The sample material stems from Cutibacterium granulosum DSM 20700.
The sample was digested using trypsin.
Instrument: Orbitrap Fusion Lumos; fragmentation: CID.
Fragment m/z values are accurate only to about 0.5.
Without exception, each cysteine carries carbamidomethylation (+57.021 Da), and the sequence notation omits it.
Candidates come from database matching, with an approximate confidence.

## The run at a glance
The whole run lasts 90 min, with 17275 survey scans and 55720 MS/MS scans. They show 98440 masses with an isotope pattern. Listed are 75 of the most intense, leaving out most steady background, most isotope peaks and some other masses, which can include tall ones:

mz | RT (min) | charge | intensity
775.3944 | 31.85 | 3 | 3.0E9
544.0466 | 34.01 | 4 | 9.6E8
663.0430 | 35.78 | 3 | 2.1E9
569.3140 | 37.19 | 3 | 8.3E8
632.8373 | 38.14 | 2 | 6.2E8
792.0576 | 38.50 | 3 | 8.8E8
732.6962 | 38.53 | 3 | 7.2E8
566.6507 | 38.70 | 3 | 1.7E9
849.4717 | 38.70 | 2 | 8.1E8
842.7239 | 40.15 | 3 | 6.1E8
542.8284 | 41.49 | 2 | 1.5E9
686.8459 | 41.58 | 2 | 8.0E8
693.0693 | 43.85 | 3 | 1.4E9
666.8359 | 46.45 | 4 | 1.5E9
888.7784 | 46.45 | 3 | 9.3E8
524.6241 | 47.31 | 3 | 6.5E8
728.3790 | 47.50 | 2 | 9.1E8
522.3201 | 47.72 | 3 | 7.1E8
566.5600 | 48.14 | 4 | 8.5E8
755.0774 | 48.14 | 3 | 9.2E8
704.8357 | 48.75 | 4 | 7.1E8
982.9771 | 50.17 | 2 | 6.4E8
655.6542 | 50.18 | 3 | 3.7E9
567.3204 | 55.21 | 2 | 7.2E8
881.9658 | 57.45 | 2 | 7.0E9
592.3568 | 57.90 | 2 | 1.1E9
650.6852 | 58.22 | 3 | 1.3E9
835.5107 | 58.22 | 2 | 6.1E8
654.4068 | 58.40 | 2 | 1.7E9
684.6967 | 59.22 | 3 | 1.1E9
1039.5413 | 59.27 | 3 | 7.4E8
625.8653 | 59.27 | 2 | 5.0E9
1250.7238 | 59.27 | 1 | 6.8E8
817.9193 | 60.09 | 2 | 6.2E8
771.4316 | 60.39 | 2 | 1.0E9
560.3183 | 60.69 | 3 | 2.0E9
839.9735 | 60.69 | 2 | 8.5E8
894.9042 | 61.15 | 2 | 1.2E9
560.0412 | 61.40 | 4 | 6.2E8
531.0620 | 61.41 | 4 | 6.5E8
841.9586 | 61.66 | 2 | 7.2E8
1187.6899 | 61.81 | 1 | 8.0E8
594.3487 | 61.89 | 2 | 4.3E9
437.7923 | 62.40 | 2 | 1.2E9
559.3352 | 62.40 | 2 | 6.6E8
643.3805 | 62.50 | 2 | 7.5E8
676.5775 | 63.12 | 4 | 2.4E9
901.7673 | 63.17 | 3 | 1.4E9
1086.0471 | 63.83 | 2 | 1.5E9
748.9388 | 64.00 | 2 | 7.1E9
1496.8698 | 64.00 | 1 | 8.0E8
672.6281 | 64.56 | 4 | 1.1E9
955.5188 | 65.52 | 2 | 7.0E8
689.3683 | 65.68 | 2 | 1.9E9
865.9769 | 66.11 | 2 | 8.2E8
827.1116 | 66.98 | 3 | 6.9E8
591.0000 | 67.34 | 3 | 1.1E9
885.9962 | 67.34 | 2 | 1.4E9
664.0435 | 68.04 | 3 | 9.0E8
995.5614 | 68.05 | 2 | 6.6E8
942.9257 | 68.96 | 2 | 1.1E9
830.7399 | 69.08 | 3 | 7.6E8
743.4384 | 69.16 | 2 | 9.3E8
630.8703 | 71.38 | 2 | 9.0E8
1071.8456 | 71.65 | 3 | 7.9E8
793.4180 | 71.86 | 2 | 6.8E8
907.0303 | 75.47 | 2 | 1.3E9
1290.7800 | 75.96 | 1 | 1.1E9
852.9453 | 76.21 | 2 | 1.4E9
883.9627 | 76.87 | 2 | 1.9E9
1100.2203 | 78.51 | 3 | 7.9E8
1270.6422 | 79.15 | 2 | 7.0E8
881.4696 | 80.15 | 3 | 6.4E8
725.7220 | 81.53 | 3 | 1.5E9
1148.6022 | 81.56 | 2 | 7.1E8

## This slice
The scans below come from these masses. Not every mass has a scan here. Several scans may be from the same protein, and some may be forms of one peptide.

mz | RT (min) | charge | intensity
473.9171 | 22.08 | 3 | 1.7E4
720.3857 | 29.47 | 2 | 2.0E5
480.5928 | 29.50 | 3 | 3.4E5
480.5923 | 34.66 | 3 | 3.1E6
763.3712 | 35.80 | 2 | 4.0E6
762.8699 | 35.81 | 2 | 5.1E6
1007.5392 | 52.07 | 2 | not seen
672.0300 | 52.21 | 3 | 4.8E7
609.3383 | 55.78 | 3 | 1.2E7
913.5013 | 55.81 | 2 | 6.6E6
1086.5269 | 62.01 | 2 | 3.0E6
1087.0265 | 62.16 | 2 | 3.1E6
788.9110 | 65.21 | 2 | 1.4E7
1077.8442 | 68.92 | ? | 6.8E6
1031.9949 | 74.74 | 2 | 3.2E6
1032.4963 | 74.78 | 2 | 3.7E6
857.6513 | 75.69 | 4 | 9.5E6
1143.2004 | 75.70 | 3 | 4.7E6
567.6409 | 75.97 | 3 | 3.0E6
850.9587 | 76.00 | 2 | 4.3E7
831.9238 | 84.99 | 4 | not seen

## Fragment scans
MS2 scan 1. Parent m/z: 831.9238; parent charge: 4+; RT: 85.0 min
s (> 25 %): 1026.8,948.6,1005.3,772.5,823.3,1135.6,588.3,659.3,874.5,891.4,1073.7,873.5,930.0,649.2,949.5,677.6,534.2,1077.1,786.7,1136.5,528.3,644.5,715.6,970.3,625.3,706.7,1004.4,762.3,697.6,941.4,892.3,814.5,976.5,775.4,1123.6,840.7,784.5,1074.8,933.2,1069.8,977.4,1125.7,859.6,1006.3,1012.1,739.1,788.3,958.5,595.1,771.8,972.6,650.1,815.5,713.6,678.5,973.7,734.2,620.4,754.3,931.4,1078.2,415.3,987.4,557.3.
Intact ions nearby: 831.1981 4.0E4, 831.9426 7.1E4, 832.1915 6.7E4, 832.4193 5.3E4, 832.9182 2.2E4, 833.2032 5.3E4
Ions assigned:
625.3	y5
739.1	b12++
772.5	y6
873.5	y7
970.3	b16++
972.6	y8
1073.7	y9
1074.8	y9 isotope
1077.1	b18++
ID: RVETYVIDR(cit)DDLELYGVDVTVTFAEHLR - long shot, 30%

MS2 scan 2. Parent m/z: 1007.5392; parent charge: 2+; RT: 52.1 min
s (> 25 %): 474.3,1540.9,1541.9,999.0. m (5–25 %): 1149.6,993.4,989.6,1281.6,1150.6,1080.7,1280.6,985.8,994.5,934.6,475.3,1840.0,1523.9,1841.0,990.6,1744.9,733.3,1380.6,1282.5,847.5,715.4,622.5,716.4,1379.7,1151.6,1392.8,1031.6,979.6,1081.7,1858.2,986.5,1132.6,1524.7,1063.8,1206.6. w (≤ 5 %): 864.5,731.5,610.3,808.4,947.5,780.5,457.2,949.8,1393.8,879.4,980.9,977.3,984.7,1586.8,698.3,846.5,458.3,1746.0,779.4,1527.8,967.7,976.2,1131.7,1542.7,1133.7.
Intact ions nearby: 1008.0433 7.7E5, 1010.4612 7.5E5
Ions assigned:
457.2	y4-NH3
474.3	y4
475.3	y4 isotope
622.5	b6
780.5	a8
808.4	b8
847.5	b9-H2O
934.6	y8
999.0	precursor-H2O++
1031.6	y9-NH3
1080.7	b11
1081.7	b11 isotope
1131.7	y10-H2O
1132.6	y10-NH3
1133.7	y10-NH3 isotope
1149.6	y10
1150.6	y10 isotope
1206.6	y11
1392.8	y13
1393.8	y13 isotope
1523.9	b15-NH3
1540.9	b15
1541.9	b15 isotope
1744.9	y17
1746.0	y17 isotope
1840.0	b18
ID: RLPAAISVGTNPTFDGLER - very likely, 90%

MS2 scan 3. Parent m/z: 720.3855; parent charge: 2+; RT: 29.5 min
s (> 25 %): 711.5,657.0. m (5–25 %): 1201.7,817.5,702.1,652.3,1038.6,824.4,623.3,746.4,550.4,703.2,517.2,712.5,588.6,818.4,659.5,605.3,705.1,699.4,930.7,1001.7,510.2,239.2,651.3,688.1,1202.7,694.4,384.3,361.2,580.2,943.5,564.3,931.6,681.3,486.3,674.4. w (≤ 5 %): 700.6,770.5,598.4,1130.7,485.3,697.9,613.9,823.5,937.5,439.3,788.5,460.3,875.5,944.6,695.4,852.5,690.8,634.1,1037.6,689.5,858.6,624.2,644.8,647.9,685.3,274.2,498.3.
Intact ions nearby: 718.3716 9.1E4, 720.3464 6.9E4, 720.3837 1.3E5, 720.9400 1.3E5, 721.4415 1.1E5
Ions assigned:
239.2	b2
274.2	y2
361.2	y3
439.3	b4
460.3	y4
510.2	b5
517.2	y5
588.6	y6
605.3	b6-H2O
623.3	b6
624.2	b6 isotope
652.3	y14++
659.5	y7
694.4	b7
711.5	precursor-H2O++
746.4	y8
817.5	y9
818.4	y9 isotope
824.4	a9
852.5	b9
930.7	y10
1001.7	y11
1130.7	y12
1201.7	y13
1202.7	y13 isotope
ID: HTAEAIASAAGVSVR - near certain, 99%

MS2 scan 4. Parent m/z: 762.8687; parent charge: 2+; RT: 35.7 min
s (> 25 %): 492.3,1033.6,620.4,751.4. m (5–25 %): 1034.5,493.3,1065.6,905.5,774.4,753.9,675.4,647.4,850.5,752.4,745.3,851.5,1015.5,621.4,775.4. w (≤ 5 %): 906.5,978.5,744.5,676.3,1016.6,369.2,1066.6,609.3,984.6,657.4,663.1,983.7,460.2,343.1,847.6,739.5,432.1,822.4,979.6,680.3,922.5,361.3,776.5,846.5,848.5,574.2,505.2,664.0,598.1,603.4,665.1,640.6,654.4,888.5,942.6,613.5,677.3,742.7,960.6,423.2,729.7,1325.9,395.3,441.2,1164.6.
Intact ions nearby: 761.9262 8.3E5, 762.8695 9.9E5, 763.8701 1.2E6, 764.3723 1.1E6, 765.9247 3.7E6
Ions assigned:
343.1	b3-H2O
361.3	b3
395.3	y3
460.2	b4
492.3	y4
493.3	y4 isotope
620.4	y5
621.4	y5 isotope
647.4	a6
657.4	b6-H2O
663.1	y11++
675.4	b6
676.3	b6 isotope
751.4	y6
752.4	y6 isotope
753.9	precursor-H2O++
774.4	b7
775.4	b7 isotope
850.5	y7
851.5	y7 isotope
905.5	b8
906.5	b8 isotope
978.5	y8
979.6	y8 isotope
1015.5	b9-H2O
1033.6	b9
1034.5	b9 isotope
1065.6	y9
1066.6	y9 isotope
ID: VTCVSQVMQPGYR - near certain, 99%

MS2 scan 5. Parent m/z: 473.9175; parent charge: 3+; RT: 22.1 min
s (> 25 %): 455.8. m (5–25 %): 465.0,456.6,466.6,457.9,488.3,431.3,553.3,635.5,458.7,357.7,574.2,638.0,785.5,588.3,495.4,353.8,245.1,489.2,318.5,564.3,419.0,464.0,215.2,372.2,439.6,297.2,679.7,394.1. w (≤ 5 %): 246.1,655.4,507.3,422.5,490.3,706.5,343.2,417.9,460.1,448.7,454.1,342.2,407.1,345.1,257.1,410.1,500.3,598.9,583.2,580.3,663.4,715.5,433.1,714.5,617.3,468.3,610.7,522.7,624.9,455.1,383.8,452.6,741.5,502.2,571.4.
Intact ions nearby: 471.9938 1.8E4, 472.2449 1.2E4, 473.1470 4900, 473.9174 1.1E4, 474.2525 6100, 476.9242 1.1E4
Ions assigned:
357.7	b7++
372.2	b4
431.3	y4
457.9	b9-H2O++
466.6	b9++
488.3	y5
500.3	b5
635.5	y6
706.5	y7
714.5	b7
785.5	b8
ID: RGSAQVDAFGGVQK - near certain, 99%

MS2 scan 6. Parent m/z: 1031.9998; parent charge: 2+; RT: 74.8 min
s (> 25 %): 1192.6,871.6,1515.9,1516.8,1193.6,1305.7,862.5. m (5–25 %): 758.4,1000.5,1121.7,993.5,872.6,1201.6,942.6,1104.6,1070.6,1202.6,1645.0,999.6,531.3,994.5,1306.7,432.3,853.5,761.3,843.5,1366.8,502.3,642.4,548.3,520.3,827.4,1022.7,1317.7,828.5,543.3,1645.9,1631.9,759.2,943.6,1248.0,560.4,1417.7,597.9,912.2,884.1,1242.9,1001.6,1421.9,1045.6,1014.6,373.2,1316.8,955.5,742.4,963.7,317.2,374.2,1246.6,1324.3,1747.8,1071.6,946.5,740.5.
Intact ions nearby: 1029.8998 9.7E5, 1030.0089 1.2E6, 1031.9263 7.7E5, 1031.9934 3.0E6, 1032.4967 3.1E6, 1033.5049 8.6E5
Ions assigned:
317.2	y3
432.3	y4
520.3	a5
531.3	y5
548.3	b5
740.5	b7-H2O
758.4	b7
759.2	b7 isotope
761.3	y7
843.5	a8
853.5	b8-H2O
862.5	y8
871.6	b8
872.6	b8 isotope
942.6	b9
943.6	b9 isotope
993.5	y9
994.5	y9 isotope
1070.6	b10
1071.6	b10 isotope
1104.6	y10-NH3
1121.7	y10
1192.6	y11
1193.6	y11 isotope
1201.6	b11
1202.6	b11 isotope
1305.7	y12
1306.7	y12 isotope
1417.7	b13
1515.9	y14
1516.8	y14 isotope
1631.9	b15
1645.0	y15
1645.9	y15 isotope
ID: FDGVEPLIAQMTDDVDAAR - very likely, 90%

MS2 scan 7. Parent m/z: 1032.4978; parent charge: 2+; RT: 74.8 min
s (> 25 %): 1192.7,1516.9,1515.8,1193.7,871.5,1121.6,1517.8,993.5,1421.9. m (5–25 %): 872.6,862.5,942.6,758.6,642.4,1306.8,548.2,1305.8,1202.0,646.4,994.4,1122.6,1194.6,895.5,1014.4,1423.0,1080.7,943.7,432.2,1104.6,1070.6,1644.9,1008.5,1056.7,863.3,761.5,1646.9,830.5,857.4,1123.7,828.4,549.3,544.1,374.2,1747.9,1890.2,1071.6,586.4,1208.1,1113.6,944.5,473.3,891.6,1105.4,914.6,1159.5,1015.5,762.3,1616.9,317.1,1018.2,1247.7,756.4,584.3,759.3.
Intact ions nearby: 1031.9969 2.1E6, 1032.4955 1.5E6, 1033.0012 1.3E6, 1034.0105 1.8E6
Ions assigned:
432.2	y4
548.2	b5
549.3	b5 isotope
646.4	y6
758.6	b7 or y14++
761.5	y7
862.5	y8
863.3	y8 isotope
871.5	b8
914.6	a9
942.6	b9
943.7	b9 isotope
993.5	y9
994.4	y9 isotope
1070.6	b10
1071.6	b10 isotope
1104.6	y10-NH3
1105.4	y10-NH3 isotope
1121.6	y10
1122.6	y10 isotope
1192.7	y11
1193.7	y11 isotope
1305.8	y12
1306.8	y12 isotope
1515.8	y14
1516.9	y14 isotope
1644.9	y15
ID: FDGVEPLIAQMTDDVDAAR isolated at M+1 - near certain, 99%

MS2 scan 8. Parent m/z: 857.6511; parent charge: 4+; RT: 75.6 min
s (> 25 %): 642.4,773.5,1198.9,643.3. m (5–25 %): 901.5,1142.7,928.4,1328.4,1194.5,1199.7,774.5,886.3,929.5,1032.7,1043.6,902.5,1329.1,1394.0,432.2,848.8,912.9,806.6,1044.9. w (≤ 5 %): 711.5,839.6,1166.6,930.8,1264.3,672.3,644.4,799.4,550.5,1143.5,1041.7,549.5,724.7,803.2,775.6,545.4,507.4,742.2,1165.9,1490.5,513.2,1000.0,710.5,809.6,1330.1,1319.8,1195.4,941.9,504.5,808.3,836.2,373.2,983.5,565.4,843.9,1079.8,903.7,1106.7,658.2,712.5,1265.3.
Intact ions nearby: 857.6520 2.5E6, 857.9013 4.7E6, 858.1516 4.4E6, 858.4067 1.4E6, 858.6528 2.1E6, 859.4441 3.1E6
Ions assigned:
432.2	y4
545.4	y5
642.4	y6
643.3	y6 isotope
773.5	y7
774.5	y7 isotope
799.4	b8
901.5	y8
902.5	y8 isotope
928.4	b9
929.5	b9 isotope
1032.7	y9
1041.7	b10
1043.6	y18++
1106.7	b20++
1194.5	y21++
1198.9	b22++
1264.3	b23++
1328.4	b24++
ID: AHGLESFGEIGDEFDPMLHEALMQMPLEGAR - very likely, 90%

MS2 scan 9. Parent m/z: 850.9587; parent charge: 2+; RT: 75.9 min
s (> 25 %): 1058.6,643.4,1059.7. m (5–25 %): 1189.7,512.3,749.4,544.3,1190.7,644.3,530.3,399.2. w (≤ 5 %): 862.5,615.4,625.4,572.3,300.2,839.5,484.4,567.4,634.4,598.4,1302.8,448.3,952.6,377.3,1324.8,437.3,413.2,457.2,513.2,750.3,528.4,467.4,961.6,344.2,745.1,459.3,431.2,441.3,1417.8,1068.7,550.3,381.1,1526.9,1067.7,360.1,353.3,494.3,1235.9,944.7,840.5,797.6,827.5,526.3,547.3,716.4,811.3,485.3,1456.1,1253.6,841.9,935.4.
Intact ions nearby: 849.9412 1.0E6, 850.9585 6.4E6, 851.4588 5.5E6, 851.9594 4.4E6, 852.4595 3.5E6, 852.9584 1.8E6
Ions assigned:
377.3	y3
399.2	b4
448.3	y4
484.4	a5
512.3	b5
513.2	b5 isotope
530.3	y5-NH3
615.4	a6
625.4	b6-H2O
634.4	y6
643.4	b6
644.3	b6 isotope
749.4	y7
750.3	y7 isotope
839.5	b8
840.5	b8 isotope
862.5	y8
952.6	b9
1058.6	y10
1059.7	y10 isotope
1067.7	b10
1189.7	y11
1190.7	y11 isotope
1302.8	y12
1324.8	b13
1526.9	b15
ID: VLADLMPVLDSVAMAR - near certain, 99%

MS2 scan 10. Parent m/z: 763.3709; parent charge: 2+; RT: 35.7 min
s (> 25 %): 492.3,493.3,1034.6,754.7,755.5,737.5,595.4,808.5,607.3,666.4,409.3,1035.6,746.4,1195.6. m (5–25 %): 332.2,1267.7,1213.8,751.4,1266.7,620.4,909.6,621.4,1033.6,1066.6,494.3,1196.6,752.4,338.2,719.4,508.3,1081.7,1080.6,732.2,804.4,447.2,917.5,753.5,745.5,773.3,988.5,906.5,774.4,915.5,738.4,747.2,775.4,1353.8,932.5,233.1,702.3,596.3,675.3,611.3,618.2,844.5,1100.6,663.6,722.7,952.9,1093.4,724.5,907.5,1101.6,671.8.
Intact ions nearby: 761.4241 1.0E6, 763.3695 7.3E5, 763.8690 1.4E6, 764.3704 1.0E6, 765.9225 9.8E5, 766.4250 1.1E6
Ions assigned: no assignments
ID: not identified

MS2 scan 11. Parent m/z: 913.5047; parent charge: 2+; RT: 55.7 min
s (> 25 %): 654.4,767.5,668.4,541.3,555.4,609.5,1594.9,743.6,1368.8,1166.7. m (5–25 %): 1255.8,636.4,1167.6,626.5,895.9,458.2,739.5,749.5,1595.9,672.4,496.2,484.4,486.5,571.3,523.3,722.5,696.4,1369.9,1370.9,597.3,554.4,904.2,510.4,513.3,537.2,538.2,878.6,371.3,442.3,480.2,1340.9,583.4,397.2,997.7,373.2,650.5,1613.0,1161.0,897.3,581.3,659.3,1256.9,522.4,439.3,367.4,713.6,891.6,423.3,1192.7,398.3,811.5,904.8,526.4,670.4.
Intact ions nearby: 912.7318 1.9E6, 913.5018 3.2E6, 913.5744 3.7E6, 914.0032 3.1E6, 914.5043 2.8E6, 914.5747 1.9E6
Ions assigned:
439.3	b4-NH3
458.2	y4
496.2	b5-NH3
513.3	b5
522.4	b10++
526.4	y10-H2O++
554.4	y5-NH3
571.3	y5
670.4	y6
739.5	b7-H2O
1166.7	y11
1167.6	y11 isotope
1255.8	b12
1256.9	b12 isotope
1368.8	b13
1369.9	b13 isotope
1594.9	b15
1595.9	b15 isotope
1613.0	y15
ID: GRELGFPTANLVLPEGR - near certain, 99%

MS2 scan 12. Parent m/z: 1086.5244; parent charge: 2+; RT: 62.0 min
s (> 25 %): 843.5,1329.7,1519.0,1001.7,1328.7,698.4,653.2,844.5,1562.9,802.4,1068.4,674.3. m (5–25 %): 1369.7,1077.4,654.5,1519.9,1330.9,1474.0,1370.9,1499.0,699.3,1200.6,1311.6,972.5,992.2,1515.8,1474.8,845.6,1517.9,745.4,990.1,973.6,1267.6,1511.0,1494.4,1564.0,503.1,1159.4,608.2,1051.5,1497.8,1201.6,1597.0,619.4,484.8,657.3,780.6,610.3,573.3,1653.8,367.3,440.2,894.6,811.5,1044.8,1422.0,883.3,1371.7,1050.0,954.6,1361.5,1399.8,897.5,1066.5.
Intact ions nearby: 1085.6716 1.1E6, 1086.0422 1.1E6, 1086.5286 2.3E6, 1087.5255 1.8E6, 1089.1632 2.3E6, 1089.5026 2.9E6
Ions assigned:
610.3	b7
745.4	a8
843.5	y9
954.6	y10-H2O
972.5	y10
973.6	y10 isotope
1001.7	y20++
1077.4	precursor-H2O++
1200.6	b12
1201.6	b12 isotope
1311.6	y13-NH3 or b13-H2O
1328.7	y13
1329.7	b13
1330.9	b13 isotope
1399.8	y14
1562.9	y15
1564.0	y15 isotope
ID: AVPADGVYAGWLEPSSGPDAGR - very likely, 90%

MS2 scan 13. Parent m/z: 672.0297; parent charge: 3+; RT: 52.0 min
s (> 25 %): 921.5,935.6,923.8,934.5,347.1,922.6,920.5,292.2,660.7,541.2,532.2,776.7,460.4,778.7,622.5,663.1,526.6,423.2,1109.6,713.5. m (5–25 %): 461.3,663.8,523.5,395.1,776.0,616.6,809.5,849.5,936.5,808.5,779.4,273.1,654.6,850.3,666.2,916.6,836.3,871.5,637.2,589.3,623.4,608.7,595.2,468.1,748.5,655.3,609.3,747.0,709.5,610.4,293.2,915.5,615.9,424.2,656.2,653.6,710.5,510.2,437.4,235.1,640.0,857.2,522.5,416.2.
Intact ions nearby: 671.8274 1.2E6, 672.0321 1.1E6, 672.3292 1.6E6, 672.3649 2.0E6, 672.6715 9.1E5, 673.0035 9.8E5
The same neutral mass as scan 2, at another charge and at about the same time. The peaks in common include scan 2's b6, b8 and y8.
Ions assigned:
541.2	b11++
589.3	y5
622.5	b6
623.4	b6 isotope
640.0	b13++
653.6	y12++
666.2	precursor-H2O+++
709.5	b7
713.5	b14++
808.5	b8
920.5	b18++
934.5	y8
ID: RLPAAISVGTNPTFDGLER - very likely, 90%

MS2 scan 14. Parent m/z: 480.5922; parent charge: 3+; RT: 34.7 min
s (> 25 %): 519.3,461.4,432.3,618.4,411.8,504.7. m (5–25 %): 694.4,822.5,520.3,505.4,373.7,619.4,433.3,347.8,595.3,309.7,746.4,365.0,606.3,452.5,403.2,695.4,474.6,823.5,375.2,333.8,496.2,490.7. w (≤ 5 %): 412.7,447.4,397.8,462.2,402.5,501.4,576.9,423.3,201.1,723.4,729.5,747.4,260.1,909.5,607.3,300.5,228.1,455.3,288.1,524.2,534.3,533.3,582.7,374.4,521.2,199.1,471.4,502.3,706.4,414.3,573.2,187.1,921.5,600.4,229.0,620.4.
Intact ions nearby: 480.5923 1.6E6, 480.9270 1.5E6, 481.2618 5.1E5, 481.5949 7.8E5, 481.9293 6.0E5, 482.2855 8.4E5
Ions assigned:
347.8	b7++
365.0	y8-H2O++ or y8-NH3++
373.7	y8++
490.7	b11++
501.4	y11++
595.3	a6
694.4	b7
695.4	b7 isotope
746.4	y8
747.4	y8 isotope
ID: HTAEAIASAAGVSVR - likely, 70%

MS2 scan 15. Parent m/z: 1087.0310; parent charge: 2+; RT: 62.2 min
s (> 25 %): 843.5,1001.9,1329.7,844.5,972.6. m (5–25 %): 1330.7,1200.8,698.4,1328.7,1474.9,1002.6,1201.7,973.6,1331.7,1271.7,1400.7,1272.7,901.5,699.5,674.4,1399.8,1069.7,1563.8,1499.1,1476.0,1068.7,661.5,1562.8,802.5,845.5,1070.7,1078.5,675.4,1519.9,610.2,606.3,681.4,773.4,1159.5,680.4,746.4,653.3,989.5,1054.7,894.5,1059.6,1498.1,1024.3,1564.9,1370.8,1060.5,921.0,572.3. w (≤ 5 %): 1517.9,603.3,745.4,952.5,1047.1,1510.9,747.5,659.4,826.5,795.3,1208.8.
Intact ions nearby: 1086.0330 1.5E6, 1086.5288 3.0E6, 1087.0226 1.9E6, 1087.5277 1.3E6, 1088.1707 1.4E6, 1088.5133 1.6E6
Ions assigned:
572.3	y6
659.4	y7
745.4	a8
746.4	y8
773.4	b8
843.5	y9
901.5	b10
972.6	y10
973.6	y10 isotope
1001.9	y20++
1059.6	a11
1069.7	b11-H2O
1070.7	b11-H2O isotope
1200.8	b12
1201.7	b12 isotope
1271.7	y12
1272.7	y12 isotope
1328.7	y13
1329.7	b13
1330.7	b13 isotope
1399.8	y14
1562.8	y15
1563.8	y15 isotope
ID: AVPADGVYAGWLEPSSGPDAGR isolated at M+1 - near certain, 99%

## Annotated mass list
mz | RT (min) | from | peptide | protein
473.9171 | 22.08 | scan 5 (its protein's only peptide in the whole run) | RGSAQVDAFGGVQK | NADH:ubiquinone oxidoreductase subunit M (A0A9X5R1Q0) (rests on one peptide)
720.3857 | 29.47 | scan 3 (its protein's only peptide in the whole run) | HTAEAIASAAGVSVR | Phosphoglycerate mutase (U1GCD7) (rests on one peptide)
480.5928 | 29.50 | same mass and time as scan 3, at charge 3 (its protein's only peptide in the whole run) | HTAEAIASAAGVSVR | Phosphoglycerate mutase (U1GCD7) (rests on one peptide)
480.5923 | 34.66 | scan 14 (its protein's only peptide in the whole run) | HTAEAIASAAGVSVR (uncertain) | Phosphoglycerate mutase (U1GCD7), if the peptide is right (rests on one peptide)
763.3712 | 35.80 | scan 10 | not assigned | -
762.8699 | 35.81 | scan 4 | VTCVSQVMQPGYR | grpE
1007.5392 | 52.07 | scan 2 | RLPAAISVGTNPTFDGLER | Riboflavin biosynthesis protein (A0A9X5LVI3)
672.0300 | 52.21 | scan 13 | RLPAAISVGTNPTFDGLER | Riboflavin biosynthesis protein (A0A9X5LVI3)
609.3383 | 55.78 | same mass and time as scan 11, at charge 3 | GRELGFPTANLVLPEGR | Riboflavin biosynthesis protein (A0A9X5LVI3)
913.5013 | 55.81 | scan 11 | GRELGFPTANLVLPEGR | Riboflavin biosynthesis protein (A0A9X5LVI3)
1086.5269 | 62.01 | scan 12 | AVPADGVYAGWLEPSSGPDAGR | Riboflavin biosynthesis protein (A0A9X5LVI3)
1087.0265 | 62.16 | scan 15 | AVPADGVYAGWLEPSSGPDAGR isolated at M+1 | Riboflavin biosynthesis protein (A0A9X5LVI3)
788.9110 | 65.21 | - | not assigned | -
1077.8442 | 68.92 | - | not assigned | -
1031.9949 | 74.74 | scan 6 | FDGVEPLIAQMTDDVDAAR | Riboflavin biosynthesis protein (A0A9X5LVI3)
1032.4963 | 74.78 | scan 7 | FDGVEPLIAQMTDDVDAAR isolated at M+1 | Riboflavin biosynthesis protein (A0A9X5LVI3)
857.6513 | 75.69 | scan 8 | AHGLESFGEIGDEFDPMLHEALMQMPLEGAR | grpE
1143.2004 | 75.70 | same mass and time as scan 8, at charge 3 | AHGLESFGEIGDEFDPMLHEALMQMPLEGAR | grpE
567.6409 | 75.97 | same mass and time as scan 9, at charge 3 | VLADLMPVLDSVAMAR | grpE
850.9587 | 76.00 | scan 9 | VLADLMPVLDSVAMAR | grpE
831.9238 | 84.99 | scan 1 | RVETYVIDR(cit)DDLELYGVDVTVTFAEHLR (only a guess) | Riboflavin biosynthesis protein (A0A9X5LVI3), if the peptide is right

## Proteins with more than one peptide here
- Scans 2, 6, 7, 11, 12, 13 and 15: 4 peptides of Riboflavin biosynthesis protein (L860_02945, A0A9X5LVI3). These scans cover residues 218-275 and 308-326 of its 330 residues. Scan 1 may belong here too.
- Scans 4, 8 and 9: 3 peptides of Protein GrpE (grpE, U1EZ72). These scans cover residues 113-128 and 150-193 of its 244 residues.